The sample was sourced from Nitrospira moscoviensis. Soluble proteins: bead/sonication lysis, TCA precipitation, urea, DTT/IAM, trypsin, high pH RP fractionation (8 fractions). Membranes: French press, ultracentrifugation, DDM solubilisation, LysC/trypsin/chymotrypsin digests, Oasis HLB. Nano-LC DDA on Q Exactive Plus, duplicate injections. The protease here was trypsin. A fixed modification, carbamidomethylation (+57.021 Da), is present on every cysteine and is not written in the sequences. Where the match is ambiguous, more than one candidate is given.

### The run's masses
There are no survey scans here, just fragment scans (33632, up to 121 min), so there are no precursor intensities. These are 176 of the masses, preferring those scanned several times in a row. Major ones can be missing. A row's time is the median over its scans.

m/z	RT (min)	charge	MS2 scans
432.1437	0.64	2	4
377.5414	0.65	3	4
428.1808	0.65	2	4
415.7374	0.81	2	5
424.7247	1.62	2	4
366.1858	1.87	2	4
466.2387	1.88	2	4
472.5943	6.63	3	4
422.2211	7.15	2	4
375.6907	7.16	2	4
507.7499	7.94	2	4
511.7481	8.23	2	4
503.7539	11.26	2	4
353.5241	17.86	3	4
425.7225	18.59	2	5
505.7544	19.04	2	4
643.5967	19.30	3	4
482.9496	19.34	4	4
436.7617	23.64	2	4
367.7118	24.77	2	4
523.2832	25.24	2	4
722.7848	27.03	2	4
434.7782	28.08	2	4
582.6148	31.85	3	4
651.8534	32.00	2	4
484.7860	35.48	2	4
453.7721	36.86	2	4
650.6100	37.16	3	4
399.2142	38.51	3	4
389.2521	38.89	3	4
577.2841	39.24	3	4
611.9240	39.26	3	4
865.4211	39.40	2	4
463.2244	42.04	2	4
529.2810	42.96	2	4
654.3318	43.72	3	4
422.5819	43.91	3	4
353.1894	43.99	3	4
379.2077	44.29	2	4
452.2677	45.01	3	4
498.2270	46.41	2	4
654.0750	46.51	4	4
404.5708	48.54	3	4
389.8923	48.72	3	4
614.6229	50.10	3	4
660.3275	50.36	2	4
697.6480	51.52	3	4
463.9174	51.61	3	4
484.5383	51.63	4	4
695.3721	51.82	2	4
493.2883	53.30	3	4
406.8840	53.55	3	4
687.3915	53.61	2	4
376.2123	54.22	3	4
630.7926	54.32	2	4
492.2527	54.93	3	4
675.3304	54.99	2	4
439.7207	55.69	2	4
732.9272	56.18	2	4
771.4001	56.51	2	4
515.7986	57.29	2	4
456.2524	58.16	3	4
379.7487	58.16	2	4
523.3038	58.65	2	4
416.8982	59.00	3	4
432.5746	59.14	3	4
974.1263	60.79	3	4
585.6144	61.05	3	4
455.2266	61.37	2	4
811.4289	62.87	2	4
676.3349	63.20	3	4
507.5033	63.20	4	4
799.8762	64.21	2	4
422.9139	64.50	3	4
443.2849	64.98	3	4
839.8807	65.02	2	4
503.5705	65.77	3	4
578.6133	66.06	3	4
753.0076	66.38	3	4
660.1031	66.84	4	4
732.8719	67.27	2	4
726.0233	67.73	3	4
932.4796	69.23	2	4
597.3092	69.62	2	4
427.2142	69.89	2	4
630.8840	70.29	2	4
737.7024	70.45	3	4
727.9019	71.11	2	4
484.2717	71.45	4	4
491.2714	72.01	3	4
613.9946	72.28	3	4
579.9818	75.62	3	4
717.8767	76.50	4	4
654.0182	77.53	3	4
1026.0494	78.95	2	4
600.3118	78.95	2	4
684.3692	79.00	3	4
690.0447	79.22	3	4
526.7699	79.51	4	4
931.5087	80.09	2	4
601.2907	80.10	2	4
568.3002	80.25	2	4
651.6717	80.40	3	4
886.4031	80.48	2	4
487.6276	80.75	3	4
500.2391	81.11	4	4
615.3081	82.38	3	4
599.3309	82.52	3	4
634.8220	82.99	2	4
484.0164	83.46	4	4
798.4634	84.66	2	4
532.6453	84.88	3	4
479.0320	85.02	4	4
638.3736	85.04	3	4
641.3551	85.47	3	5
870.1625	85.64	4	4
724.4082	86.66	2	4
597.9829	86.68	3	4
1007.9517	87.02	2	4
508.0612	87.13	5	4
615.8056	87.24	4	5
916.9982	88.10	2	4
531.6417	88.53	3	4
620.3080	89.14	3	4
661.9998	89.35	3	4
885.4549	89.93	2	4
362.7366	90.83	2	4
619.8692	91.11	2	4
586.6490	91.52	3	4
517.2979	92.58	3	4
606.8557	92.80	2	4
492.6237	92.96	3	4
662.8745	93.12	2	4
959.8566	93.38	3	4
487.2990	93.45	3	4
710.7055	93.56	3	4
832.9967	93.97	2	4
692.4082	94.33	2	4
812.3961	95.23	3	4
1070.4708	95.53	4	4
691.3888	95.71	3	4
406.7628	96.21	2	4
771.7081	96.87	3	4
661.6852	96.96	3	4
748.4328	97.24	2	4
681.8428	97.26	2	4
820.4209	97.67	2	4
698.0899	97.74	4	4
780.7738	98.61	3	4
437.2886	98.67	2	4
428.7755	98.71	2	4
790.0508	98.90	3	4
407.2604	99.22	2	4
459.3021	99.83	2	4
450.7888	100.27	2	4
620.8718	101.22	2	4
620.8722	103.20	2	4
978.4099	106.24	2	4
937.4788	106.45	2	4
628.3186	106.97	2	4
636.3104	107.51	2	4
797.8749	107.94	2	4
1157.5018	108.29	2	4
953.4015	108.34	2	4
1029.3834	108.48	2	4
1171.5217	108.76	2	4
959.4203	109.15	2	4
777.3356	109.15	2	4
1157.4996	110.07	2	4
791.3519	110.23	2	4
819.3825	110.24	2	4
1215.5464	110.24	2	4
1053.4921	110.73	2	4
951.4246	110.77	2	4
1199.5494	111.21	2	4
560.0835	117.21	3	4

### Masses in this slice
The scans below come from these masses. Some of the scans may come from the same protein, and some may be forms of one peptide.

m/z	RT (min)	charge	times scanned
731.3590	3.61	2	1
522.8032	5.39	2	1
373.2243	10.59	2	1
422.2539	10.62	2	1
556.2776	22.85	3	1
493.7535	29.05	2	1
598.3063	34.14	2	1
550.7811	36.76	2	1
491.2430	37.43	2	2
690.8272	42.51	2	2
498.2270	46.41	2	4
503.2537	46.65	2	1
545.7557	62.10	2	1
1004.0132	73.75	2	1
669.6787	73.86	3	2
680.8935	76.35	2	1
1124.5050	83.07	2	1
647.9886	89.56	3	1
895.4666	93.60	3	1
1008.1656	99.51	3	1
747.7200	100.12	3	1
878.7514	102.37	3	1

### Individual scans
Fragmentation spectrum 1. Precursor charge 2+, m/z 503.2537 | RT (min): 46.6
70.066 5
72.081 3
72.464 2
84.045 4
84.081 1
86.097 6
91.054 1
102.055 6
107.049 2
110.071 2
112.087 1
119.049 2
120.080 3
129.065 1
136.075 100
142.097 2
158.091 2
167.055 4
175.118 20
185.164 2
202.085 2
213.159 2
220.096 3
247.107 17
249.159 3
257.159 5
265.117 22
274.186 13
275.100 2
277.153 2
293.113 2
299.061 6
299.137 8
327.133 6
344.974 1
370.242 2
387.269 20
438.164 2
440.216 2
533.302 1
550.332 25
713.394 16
Labelled peaks:
136.075	imm. Y
550.332	y4
265.117	a2
175.118	y1
387.269	y3
713.394	y5
274.186	y2
299.137	internal-YY-CO
102.055	a1
86.097	imm. L/I
327.133	internal-YY
257.159	y2-NH3
84.045	imm. E-H2O
72.081	imm. V
249.159	internal-YI-CO
293.113	b2
277.153	internal-YI
275.100	b2-H2O
158.091	y1-NH3
438.164	b3-H2O
213.159	internal-IV
440.216	internal-YYI
185.164	internal-IV-CO
370.242	y3-NH3
112.087	imm. R-NH3
533.302	y4-NH3
First choice: EYYYIVR, 0.99
Protein: Guanylate kinase (gmk, A0A0K2GC13)

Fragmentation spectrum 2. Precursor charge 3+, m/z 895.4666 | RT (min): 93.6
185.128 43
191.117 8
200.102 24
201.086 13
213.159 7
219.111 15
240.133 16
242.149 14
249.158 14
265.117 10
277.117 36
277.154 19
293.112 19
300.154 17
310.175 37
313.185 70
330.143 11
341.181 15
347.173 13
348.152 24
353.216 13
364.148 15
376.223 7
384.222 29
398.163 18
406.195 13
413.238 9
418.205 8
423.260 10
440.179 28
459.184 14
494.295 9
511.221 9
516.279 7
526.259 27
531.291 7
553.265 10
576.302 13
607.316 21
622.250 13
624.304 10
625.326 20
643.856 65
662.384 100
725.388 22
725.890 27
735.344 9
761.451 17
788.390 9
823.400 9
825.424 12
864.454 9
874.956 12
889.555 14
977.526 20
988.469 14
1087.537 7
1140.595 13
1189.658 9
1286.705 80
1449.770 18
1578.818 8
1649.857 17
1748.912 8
Labelled peaks:
662.384	y6
1286.705	y12
313.185	b3
643.856	y12^2
185.128	b2
310.175	y2
277.117	internal-FE
384.222	b4
440.179	internal-FEY
526.259	internal-PGNEK
725.890	y13^2 isotope
200.102	internal-QA
348.152	internal-AFE
725.388	y13^2
625.326	internal-PGNEKV
277.154	internal-YL
293.112	internal-EY
1449.770	y13
398.163	internal-PGNE
1649.857	y15
300.154	internal-VAE
761.451	y7
240.133	internal-PAA
219.111	internal-AF
364.148	internal-AEY
889.555	y8
249.158	internal-YL-CO
242.149	internal-IQ
406.195	internal-EYL
201.086	internal-AE
347.173	internal-QAF
353.216	internal-PAAL
874.956	y16^2
825.424	y15^2
330.143	internal-AFE-H2O
423.260	y3
265.117	internal-EY-CO
553.265	internal-FEYL
1189.658	y11
823.400	b7
494.295	y4
413.238	internal-LVAE
191.117	internal-AF-CO
1578.818	y14
1748.912	y16
213.159	internal-LV
1087.537	b20-NH3^2
376.223	internal-YLV
516.279	internal-PAALY
531.291	b5
First choice: AIQAFEYLVAEYPGNEKVPAALYK, 0.99
Protein: Putative Tol-Pal system protein YbgF (NITMOv2_3693, A0A0K2GGJ8)

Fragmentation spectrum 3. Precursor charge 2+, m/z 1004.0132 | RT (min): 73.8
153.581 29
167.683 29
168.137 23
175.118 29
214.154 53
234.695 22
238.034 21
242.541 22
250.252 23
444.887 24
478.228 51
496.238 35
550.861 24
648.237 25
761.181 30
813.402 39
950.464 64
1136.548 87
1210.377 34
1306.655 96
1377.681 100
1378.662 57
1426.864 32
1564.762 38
Labelled peaks:
1377.681	y12
1306.655	y11
1136.548	y9
950.464	y8
214.154	a2
813.402	y7
175.118	y1
First choice: QLTTSVAGLWHSVSYTTR, 0.90
Protein: Guanylate kinase (gmk, A0A0K2GC13)

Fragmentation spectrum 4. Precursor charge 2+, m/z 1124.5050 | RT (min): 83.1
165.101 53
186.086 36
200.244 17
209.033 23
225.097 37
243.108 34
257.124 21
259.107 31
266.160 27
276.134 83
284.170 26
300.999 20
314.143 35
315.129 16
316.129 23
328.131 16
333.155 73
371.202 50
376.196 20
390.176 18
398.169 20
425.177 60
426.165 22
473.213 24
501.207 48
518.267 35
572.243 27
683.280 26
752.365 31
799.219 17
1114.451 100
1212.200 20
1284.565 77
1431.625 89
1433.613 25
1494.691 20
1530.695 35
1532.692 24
Labelled peaks:
1114.451	y9
1431.625	y12
276.134	b2
1284.565	y11
333.155	b3
371.202	y3
501.207	b5-NH3
225.097	internal-SH
186.086	internal-QG
314.143	internal-GANA
1530.695	y13
518.267	y4
243.108	internal-GAN
259.107	b2-NH3
752.365	y6
266.160	y2-H2O
572.243	b6-NH3
284.170	y2
316.129	b3-NH3
257.124	internal-QGA
315.129	internal-NAE
First choice: FQGANAEVFGISCDSFFSHK, 0.99
Protein: Peroxiredoxin (bcp2, A0A0K2GIB3)

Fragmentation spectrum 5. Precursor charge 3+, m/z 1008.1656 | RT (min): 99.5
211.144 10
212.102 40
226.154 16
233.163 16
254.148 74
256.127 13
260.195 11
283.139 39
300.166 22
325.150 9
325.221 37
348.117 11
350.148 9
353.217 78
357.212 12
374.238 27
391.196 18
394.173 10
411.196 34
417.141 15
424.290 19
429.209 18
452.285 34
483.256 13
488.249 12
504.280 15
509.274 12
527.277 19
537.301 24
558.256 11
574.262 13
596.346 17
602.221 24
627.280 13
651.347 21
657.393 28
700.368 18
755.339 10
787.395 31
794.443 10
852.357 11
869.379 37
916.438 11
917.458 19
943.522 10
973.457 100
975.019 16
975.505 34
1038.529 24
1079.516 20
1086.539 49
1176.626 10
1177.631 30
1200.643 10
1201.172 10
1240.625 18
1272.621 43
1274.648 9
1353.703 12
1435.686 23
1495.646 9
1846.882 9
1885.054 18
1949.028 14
Labelled peaks:
973.457	y8
1086.539	y9
1272.621	y10
283.139	internal-APN
411.196	internal-PNAQ
787.395	y6
1177.631	b11
374.238	y3
537.301	y4
1435.686	y11
651.347	b5
527.277	internal-PGTSLA
391.196	internal-KDF
700.368	y5
233.163	a2
504.280	b4
574.262	internal-PNAQY
256.127	internal-PGT
357.212	y3-NH3
488.249	b9-H2O^2
260.195	y2
916.438	y7
First choice: FIKDFPGTSLAPNAQYWLGESYYNLK, 0.99
Protein: Putative Tol-Pal system protein YbgF (NITMOv2_3693, A0A0K2GGJ8)

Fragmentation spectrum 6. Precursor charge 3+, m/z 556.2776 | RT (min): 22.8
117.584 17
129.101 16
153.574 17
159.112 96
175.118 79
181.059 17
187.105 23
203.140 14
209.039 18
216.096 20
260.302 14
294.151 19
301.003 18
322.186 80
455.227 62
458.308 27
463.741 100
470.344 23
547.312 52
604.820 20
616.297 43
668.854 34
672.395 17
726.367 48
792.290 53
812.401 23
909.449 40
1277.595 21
Labelled peaks:
175.118	y1
547.312	y9^2
726.367	y12^2
668.854	y11^2
458.308	y4
604.820	y10^2
216.096	b2
672.395	y6
First choice: SQDQDHQRVDAVLR, 0.99
Protein: Putative Tol-Pal system protein YbgF (NITMOv2_3693, A0A0K2GGJ8)

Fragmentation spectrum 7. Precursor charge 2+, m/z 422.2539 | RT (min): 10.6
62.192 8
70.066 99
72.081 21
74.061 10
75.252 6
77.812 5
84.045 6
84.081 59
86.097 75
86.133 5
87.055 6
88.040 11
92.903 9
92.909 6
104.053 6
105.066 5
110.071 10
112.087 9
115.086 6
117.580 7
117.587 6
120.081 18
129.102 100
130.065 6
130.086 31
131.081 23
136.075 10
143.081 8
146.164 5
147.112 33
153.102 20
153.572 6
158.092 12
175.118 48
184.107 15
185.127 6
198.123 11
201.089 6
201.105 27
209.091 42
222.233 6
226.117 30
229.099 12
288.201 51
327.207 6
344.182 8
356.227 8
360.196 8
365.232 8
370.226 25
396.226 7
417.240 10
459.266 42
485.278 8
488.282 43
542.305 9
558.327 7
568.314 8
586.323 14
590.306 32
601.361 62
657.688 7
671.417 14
Labelled peaks:
86.097	imm. L/I
601.361	y5
84.081	imm. K-NH3
288.201	y2
175.118	y1
488.282	y4
226.117	b2-NH3
158.092	y1-NH3
417.240	y3
112.087	imm. R-NH3
365.232	y6^2
356.227	b3
87.055	a1
84.045	imm. E-H2O
First choice: NKLAEIR, 0.99
Protein: Putative Tol-Pal system protein YbgF (NITMOv2_3693, A0A0K2GGJ8)

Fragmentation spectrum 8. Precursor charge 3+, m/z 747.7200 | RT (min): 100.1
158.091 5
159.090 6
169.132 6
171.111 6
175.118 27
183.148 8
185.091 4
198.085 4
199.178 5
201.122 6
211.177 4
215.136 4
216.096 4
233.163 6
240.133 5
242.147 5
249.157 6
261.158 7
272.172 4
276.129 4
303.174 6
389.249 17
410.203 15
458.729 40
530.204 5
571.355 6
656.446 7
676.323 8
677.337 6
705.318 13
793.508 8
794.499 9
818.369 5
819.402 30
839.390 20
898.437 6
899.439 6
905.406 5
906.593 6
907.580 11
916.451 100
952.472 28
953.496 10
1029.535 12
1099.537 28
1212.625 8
Labelled peaks:
916.451	y8
458.729	y8^2
819.402	y7
1099.537	b9
952.472	b8
175.118	y1
839.390	b7
389.249	y3
410.203	y7^2
705.318	y6-NH3
1029.535	y9
676.323	b6
1212.625	b10
261.158	internal-IF
899.439	y8-H2O isotope
898.437	y8-H2O
233.163	internal-IF-CO
158.091	y1-NH3
185.091	internal-PS
215.136	internal-TL
First choice: KFEDGVYIFILPPSMDTLR, 0.99
Protein: Guanylate kinase (gmk, A0A0K2GC13)

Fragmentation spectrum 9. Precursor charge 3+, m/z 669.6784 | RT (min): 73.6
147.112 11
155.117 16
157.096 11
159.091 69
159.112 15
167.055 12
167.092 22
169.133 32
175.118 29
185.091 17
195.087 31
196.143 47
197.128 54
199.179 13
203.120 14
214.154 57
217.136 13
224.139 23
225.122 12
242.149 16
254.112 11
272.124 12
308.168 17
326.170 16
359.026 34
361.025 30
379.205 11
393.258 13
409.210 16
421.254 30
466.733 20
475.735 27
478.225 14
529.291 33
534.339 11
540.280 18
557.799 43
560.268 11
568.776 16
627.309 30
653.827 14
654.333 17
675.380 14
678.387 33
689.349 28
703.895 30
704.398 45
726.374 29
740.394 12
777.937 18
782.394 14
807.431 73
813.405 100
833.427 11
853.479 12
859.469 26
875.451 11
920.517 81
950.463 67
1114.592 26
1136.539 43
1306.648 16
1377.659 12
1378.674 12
Same neutral mass as scan 3, at another charge and at about the same time. The peaks in common include that scan's y1, y7, y8, y9 and y11.
Labelled peaks:
813.405	y7
159.091	imm. W
950.463	y8
214.154	a2
1136.539	y9
627.309	y5
726.374	y6
175.118	y1
689.349	y12^2
475.735	y8^2
224.139	b2-H2O
466.733	y8-H2O^2
540.280	y4
654.333	y11^2 isotope
1306.648	y11
242.149	b2
326.170	b3-NH3
568.776	y9^2
653.827	y11^2
782.394	y14^2
225.122	b2-NH3
740.394	b8-H2O
853.479	b9-H2O
560.268	y9-NH3^2
First choice: QLTTSVAGLWHSVSYTTR, 0.99
Protein: Guanylate kinase (gmk, A0A0K2GC13)

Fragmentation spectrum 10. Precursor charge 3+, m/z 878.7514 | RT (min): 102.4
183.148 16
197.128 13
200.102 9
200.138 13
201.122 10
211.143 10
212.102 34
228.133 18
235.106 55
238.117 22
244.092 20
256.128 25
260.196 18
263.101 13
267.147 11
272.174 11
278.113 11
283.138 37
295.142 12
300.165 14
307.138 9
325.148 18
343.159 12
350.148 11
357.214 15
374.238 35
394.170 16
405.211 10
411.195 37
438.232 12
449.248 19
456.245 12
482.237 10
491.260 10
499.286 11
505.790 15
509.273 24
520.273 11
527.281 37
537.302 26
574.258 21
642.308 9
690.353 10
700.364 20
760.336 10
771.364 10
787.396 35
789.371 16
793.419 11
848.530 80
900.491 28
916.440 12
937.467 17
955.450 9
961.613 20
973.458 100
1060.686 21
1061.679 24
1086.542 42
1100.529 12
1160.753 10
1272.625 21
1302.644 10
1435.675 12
Against scan 5, the neutral mass is about 388.24 Da lighter. The peaks in common include that scan's y4, y5, y6, y7, y8, y9, y10 and y11. Shifted by that mass: scan 5's b5 to 263.101 (b2 here), b11 to 789.371 (b8 here).
Labelled peaks:
973.458	y8
235.106	a2
1086.542	y9
527.281	internal-PGTSLA
411.195	internal-PNAQ
283.138	internal-APN
787.396	y6
374.238	y3
537.302	y4
256.128	internal-PGT
238.117	internal-PGT-H2O
1272.625	y10
574.258	internal-PNAQY
700.364	y5
260.196	y2
789.371	b8
357.214	y3-NH3
263.101	b2
456.245	internal-PGTSL
916.440	y7
1100.529	y19-H2O^2
1435.675	y11
343.159	internal-PGTS
520.273	y4-NH3
771.364	b8-H2O
760.336	internal-PNAQYW
955.450	y8-H2O
First choice: DFPGTSLAPNAQYWLGESYYNLK, 0.99
Protein: Putative Tol-Pal system protein YbgF (NITMOv2_3693, A0A0K2GGJ8)

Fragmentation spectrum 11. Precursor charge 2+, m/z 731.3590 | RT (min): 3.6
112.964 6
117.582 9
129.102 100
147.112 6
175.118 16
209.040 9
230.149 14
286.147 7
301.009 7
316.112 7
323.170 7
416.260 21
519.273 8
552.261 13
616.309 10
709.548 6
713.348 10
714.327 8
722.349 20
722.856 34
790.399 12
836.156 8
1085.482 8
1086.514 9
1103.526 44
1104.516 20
Labelled peaks:
129.102	y1-H2O
1103.526	y10
722.856	p-H2O^2 isotope
722.349	p-H2O^2
230.149	y2-H2O
552.261	y10^2
790.399	y7
616.309	y11^2
519.273	y5
147.112	y1
First choice: ETKPTDRDSPSTK, 0.90
Protein: Guanylate kinase (gmk, A0A0K2GC13)

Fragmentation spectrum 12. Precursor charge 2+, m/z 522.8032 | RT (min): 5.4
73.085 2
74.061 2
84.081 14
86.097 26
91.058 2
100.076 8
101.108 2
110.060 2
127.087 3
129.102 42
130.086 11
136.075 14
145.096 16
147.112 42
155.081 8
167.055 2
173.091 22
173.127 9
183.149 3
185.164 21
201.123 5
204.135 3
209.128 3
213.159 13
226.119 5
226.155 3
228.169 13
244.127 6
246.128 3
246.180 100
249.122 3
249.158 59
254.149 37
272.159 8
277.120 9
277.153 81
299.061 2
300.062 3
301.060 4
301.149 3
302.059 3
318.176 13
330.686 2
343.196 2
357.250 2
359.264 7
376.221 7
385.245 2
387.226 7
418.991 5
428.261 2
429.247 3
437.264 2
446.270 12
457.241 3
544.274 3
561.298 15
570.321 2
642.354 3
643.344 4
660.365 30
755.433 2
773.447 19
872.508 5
Labelled peaks:
129.102	y1-H2O
147.112	y1
254.149	b3-H2O
660.365	y6
86.097	imm. L/I
173.091	b2
773.447	y7
145.096	a2
561.298	y5
84.081	imm. K-NH3
318.176	y3
446.270	y4
130.086	y1-NH3
155.081	b2-H2O
272.159	b3
387.226	y7^2
872.508	y8
643.344	y6-NH3
642.354	y6-H2O
204.135	y2
429.247	y4-NH3
457.241	internal-VDKN
544.274	y5-NH3
301.149	y3-NH3
101.108	imm. K
74.061	imm. T
357.250	a4
385.245	b4
343.196	internal-VDK
428.261	y4-H2O
755.433	y7-H2O
330.686	y6^2
First choice: ATVIVDKNGK, 0.99
Protein: Peroxiredoxin (bcp2, A0A0K2GIB3)

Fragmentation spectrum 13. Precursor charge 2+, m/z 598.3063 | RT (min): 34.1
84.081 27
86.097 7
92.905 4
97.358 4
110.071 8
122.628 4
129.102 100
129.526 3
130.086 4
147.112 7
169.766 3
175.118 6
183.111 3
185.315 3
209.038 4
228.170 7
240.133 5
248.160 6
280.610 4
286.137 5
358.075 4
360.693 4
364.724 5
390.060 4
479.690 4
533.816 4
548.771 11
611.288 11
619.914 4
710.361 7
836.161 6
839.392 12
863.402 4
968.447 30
Labelled peaks:
968.447	y7
84.081	imm. K-NH3
839.392	y6
611.288	y4
548.771	y8^2
710.361	y5
228.170	b2
175.118	y1
First choice: VKEEVWSYR, 0.99
Protein: Guanylate kinase (gmk, A0A0K2GC13)

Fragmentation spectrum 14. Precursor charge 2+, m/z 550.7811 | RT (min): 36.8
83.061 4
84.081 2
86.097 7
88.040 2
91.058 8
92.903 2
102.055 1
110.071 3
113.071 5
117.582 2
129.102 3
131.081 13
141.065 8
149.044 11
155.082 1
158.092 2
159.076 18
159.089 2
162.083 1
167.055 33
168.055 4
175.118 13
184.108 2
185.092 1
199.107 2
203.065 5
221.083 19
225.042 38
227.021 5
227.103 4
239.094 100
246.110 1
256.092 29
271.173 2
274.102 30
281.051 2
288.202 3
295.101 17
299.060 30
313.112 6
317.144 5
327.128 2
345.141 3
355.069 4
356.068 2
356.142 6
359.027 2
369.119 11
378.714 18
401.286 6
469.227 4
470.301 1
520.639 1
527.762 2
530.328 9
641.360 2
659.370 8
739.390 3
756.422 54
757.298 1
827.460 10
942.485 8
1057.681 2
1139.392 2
Labelled peaks:
756.422	y6
274.102	b3
256.092	b3-H2O
378.714	y6^2
159.076	b2
131.081	a2
175.118	y1
827.460	y7
530.328	y4
942.485	y8
141.065	b2-H2O
659.370	y5
86.097	imm. L/I
356.142	internal-PEE
401.286	y3
203.065	internal-SD
317.144	a4
227.103	internal-PE
469.227	internal-PEEI
288.202	y2
345.141	b4
739.390	y6-NH3
88.040	imm. D
199.107	internal-PE-CO
327.128	b4-H2O
271.173	y2-NH3
158.092	y1-NH3
641.360	y5-H2O
246.110	a3
102.055	imm. E
First choice: ASDAPEEILR, 0.99
Protein: Guanylate kinase (gmk, A0A0K2GC13)

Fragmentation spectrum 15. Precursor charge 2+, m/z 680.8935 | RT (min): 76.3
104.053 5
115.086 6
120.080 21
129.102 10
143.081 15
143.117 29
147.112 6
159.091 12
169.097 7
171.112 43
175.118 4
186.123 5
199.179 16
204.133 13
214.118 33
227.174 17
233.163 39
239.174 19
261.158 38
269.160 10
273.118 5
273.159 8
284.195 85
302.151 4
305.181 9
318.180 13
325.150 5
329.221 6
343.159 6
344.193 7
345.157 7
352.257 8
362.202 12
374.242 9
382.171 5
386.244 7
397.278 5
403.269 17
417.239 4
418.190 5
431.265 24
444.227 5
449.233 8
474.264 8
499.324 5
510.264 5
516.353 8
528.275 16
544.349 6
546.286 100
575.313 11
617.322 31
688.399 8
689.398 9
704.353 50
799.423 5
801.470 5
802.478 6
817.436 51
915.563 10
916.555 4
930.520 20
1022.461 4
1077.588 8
Labelled peaks:
546.286	y6
284.195	b3
817.436	y9
704.353	y8
171.112	b2
233.163	internal-LF-CO
261.158	internal-LF
617.322	y7
143.117	a2
431.265	b4
120.080	imm. F
930.520	y10
403.269	a4
227.174	internal-IL
528.275	y6-H2O
199.179	internal-IL-CO
204.133	y2
362.202	y4
129.102	y1-H2O
305.181	y3
374.242	internal-ILF
516.353	a5
1077.588	y11
449.233	y5
169.097	internal-AP
344.193	y4-H2O
343.159	internal-SAPS
544.349	b5
147.112	y1
186.123	y2-H2O
799.423	y9-H2O
First choice: GILFIISAPSGTGK, 0.99
Protein: Guanylate kinase (gmk, A0A0K2GC13)
Likely interfering peptide: AAAMVLIITGNVGK, 2+, precursor 679.39. Ions: b2 143.081, b3 214.118, b4 345.157, b5 444.227, y5 474.264, y6 575.313, y7 688.399

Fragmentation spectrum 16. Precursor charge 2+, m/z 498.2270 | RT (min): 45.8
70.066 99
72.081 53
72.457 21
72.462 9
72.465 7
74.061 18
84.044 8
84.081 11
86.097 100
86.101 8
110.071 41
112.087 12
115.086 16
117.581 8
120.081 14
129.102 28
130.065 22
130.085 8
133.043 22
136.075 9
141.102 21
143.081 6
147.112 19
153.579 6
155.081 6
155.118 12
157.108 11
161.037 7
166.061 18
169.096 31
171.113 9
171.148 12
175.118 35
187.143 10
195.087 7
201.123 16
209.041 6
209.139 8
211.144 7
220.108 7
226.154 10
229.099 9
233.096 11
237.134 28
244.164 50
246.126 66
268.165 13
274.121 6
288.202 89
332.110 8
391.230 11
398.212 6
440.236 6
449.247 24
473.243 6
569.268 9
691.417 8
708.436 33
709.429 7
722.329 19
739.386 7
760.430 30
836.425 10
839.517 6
Labelled peaks:
86.097	imm. L/I
70.066	imm. P
246.126	a2
244.164	y2
129.102	y1-H2O
133.043	a1
147.112	y1
722.329	y6
74.061	imm. T
120.081	imm. F
84.081	imm. K-NH3
391.230	y3
226.154	y2-H2O
130.085	y1-NH3
274.121	b2
First choice: CLTDDFPK, 0.99
Protein: Peroxiredoxin (bcp2, A0A0K2GIB3)

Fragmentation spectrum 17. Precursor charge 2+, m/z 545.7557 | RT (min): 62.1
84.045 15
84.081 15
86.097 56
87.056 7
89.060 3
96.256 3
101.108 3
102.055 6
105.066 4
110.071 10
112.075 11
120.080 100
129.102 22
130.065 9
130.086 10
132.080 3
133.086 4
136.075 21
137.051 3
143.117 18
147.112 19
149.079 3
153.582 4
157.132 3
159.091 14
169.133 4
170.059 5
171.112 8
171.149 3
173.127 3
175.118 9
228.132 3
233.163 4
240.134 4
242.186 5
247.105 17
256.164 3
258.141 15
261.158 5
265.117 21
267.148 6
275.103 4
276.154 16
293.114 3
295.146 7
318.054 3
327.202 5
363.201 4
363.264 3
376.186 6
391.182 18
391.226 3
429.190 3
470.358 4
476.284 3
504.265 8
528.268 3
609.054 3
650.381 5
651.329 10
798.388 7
Labelled peaks:
120.080	imm. F
86.097	imm. L/I
129.102	y1-H2O
136.075	imm. Y
265.117	a2
147.112	y1
391.182	y3
276.154	y2
258.141	y2-H2O
84.045	imm. E-H2O
84.081	imm. K-NH3
130.086	y1-NH3
651.329	y5
504.265	y4
798.388	y6
376.186	internal-FID
102.055	a1
261.158	internal-FI
233.163	internal-FI-CO
275.103	b2-H2O
101.108	imm. K
293.114	b2
First choice: EYFFIDEK, 0.99
Protein: Guanylate kinase (gmk, A0A0K2GC13)

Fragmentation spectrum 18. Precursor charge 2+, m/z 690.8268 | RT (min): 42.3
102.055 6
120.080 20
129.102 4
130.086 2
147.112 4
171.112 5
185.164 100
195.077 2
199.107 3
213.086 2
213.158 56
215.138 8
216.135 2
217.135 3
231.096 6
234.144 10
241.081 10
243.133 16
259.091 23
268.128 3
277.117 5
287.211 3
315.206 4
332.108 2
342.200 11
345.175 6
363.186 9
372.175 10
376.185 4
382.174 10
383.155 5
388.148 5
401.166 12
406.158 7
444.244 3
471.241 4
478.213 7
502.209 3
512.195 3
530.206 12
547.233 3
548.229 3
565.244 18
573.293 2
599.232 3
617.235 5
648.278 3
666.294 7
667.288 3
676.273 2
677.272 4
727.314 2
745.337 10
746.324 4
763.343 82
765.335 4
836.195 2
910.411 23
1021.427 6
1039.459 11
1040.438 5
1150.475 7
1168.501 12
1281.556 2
Labelled peaks:
185.164	a2
763.343	y7
213.158	b2
910.411	y8
259.091	internal-EE
120.080	imm. F
565.244	y5
243.133	internal-LE
401.166	internal-PTSD
1168.501	y10
530.206	internal-PTSDE
342.200	b3
1039.459	y9
372.175	internal-LEE
745.337	y7-H2O
241.081	internal-EE-H2O
382.174	y7^2
234.144	y2
363.186	y3
215.138	internal-LE-CO
1150.475	y10-H2O
666.294	y6
406.158	internal-EEF
478.213	y4
345.175	y3-H2O
102.055	imm. E
231.096	internal-EE-CO
171.112	internal-PT-CO
388.148	internal-EEF-H2O
617.235	internal-PTSDES
277.117	internal-EF
129.102	y1-H2O
147.112	y1
471.241	b4
746.324	y7-NH3
199.107	internal-PT
648.278	y6-H2O
547.233	y5-H2O
216.135	y2-H2O
332.108	internal-SDE
130.086	y1-NH3
First choice: VLEEFPTSDESK, 0.99
Protein: Putative Tol-Pal system protein YbgF (NITMOv2_3693, A0A0K2GGJ8)

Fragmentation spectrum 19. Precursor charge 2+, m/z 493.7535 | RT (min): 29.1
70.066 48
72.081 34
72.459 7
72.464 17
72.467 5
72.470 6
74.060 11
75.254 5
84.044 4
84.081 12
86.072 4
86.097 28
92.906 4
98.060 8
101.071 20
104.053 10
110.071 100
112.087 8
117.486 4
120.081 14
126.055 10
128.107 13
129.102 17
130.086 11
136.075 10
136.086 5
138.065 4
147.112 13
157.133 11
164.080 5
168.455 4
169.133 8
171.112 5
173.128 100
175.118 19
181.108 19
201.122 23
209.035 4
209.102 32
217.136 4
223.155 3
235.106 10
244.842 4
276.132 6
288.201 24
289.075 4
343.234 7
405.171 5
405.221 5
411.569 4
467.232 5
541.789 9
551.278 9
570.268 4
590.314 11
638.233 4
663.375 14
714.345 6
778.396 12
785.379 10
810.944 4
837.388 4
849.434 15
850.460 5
Labelled peaks:
110.071	imm. H
72.081	imm. V
209.102	b2
86.097	imm. L/I
288.201	y2
175.118	y1
181.108	a2
849.434	y7
663.375	y5
120.081	imm. F
778.396	y6
112.087	imm. R-NH3
570.268	b5
84.044	imm. E-H2O
First choice: HADFVELR, 0.99
Protein: Putative Tol-Pal system protein YbgF (NITMOv2_3693, A0A0K2GGJ8)

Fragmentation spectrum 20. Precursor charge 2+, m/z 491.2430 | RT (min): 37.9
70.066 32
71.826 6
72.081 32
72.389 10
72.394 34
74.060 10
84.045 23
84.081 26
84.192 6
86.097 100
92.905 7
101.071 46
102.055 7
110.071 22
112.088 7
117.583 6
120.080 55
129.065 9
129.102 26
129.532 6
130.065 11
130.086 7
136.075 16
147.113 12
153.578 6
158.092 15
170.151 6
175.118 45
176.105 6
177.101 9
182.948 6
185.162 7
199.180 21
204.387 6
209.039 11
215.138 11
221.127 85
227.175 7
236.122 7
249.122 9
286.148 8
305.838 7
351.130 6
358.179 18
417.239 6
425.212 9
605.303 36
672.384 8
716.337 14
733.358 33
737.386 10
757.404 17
Labelled peaks:
86.097	imm. L/I
221.127	a2
120.080	imm. F
101.071	imm. Q
175.118	y1
605.303	y5
733.358	y6
84.045	imm. E-H2O
358.179	y6-H2O^2
158.092	y1-NH3
716.337	y6-NH3
74.060	a1
249.122	b2
286.148	y2-H2O
112.088	imm. R-NH3
102.055	imm. E
417.239	y3
First choice: TFQGMIER, 0.99
Protein: Guanylate kinase (gmk, A0A0K2GC13)

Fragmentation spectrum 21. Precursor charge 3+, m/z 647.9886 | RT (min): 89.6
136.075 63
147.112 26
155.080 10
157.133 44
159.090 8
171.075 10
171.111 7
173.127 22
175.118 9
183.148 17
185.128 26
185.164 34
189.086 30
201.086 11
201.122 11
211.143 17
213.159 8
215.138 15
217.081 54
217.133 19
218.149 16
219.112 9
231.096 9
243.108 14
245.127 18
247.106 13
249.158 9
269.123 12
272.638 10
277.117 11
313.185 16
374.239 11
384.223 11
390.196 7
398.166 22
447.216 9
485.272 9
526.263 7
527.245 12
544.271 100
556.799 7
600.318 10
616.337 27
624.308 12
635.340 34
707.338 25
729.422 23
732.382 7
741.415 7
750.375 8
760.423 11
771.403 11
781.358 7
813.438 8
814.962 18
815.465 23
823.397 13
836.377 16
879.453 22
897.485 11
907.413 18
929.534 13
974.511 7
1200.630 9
Relative to scan 2, the neutral mass is about 742.43 Da lighter. Recurring here: scan 2's b2, b3, b4 and b7. Shifted by that mass, divided by the ion's charge: that scan's y11 to 447.216 (y4 here), y12 to 544.271 (y5 here), y12^2 to 272.638 (y5^2 here), y13 to 707.338 (y6 here), y14 to 836.377 (y7 here).
Labelled peaks:
544.271	y5
136.075	imm. Y
157.133	a2
147.112	y1
185.128	b2
707.338	y6
398.166	internal-PGNE
907.413	y8
836.377	y7
313.185	b3
823.397	b7
527.245	y5-NH3
269.123	internal-PGN
624.308	y16^3
384.223	b4
272.638	y5^2
447.216	y4
390.196	y3
526.263	y5-H2O
First choice: AIQAFEYLVAEYPGNEK, 0.99
Protein: Putative Tol-Pal system protein YbgF (NITMOv2_3693, A0A0K2GGJ8)
Likely interfering peptide: KYTEIPFMSILNQNLK, 3+, precursor 647.01. Ions: y3 374.239, y5 616.337, b5 635.340, y6 729.422, b7 879.453, y8 929.534

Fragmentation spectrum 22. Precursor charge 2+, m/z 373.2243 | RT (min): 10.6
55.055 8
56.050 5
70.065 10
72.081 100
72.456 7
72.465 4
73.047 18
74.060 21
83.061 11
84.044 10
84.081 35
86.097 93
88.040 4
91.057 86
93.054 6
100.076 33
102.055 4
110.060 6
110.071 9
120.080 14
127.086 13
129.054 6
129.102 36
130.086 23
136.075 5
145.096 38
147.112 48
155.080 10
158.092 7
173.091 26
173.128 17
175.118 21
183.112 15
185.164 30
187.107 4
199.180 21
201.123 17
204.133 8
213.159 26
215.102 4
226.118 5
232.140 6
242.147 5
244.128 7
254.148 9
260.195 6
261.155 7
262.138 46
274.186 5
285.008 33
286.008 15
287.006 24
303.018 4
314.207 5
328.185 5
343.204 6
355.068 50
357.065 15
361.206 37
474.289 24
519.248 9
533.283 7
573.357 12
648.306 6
Against scan 12, this peptide measures about 299.16 Da lighter. Shared peaks include scan 12's b2 and y1. Moved by the same mass: scan 12's y5 to 262.138 (y2 here), y6 to 361.206 (y3 here), y7 to 474.289 (y4 here), y8 to 573.357 (y5 here).
Labelled peaks:
72.081	imm. V
86.097	imm. L/I
147.112	y1
262.138	y2
145.096	a2
361.206	y3
129.102	y1-H2O
84.081	imm. K-NH3
173.091	b2
474.289	y4
130.086	y1-NH3
74.060	imm. T
573.357	y5
155.080	b2-H2O
254.148	b3-H2O
244.128	y2-H2O
314.207	internal-TVI
328.185	internal-IVD
88.040	imm. D
First choice: ATVIVDK, 0.99
Protein: Peroxiredoxin (bcp2, A0A0K2GIB3)

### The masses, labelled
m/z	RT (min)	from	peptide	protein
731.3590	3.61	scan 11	ETKPTDRDSPSTK	gmk
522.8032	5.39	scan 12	ATVIVDKNGK	bcp2
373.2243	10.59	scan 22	ATVIVDK	bcp2
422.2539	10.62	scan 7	NKLAEIR	Putative Tol-Pal system protein YbgF (A0A0K2GGJ8)
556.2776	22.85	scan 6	SQDQDHQRVDAVLR	Putative Tol-Pal system protein YbgF (A0A0K2GGJ8)
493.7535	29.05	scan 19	HADFVELR	Putative Tol-Pal system protein YbgF (A0A0K2GGJ8)
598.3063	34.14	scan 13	VKEEVWSYR	gmk
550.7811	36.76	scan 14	ASDAPEEILR	gmk
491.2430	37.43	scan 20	TFQGMIER	gmk
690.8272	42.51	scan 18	VLEEFPTSDESK	Putative Tol-Pal system protein YbgF (A0A0K2GGJ8)
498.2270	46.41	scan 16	CLTDDFPK	bcp2
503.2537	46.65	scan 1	EYYYIVR	gmk
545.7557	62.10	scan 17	EYFFIDEK	gmk
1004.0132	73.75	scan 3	QLTTSVAGLWHSVSYTTR	gmk
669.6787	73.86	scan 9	QLTTSVAGLWHSVSYTTR	gmk
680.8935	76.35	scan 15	GILFIISAPSGTGK	gmk
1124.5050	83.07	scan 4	FQGANAEVFGISCDSFFSHK	bcp2
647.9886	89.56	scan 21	AIQAFEYLVAEYPGNEK	Putative Tol-Pal system protein YbgF (A0A0K2GGJ8)
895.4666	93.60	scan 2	AIQAFEYLVAEYPGNEKVPAALYK	Putative Tol-Pal system protein YbgF (A0A0K2GGJ8)
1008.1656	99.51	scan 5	FIKDFPGTSLAPNAQYWLGESYYNLK	Putative Tol-Pal system protein YbgF (A0A0K2GGJ8)
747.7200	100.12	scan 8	KFEDGVYIFILPPSMDTLR	gmk
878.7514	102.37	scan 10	DFPGTSLAPNAQYWLGESYYNLK	Putative Tol-Pal system protein YbgF (A0A0K2GGJ8)

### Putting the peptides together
- Scans 1, 3, 8, 9, 11, 13, 14, 15, 17 and 20: 9 peptides of Guanylate kinase (gmk, A0A0K2GC13). These scans cover residues 25-38, 44-61, 72-87, 133-151, 158-167, 172-187 and 226-238 of its 238 residues.
- Scans 2, 5, 6, 7, 10, 18, 19 and 21: 8 peptides of Putative Tol-Pal system protein YbgF (NITMOv2_3693, A0A0K2GGJ8). These scans cover residues 30-37, 46-59, 164-189, 194-217, 238-249 and 253-259 of its 259 residues.
- Scans 4, 12, 16 and 22: 4 peptides of Peroxiredoxin (bcp2, A0A0K2GIB3). These scans cover residues 57-84 and 121-130 of its 156 residues.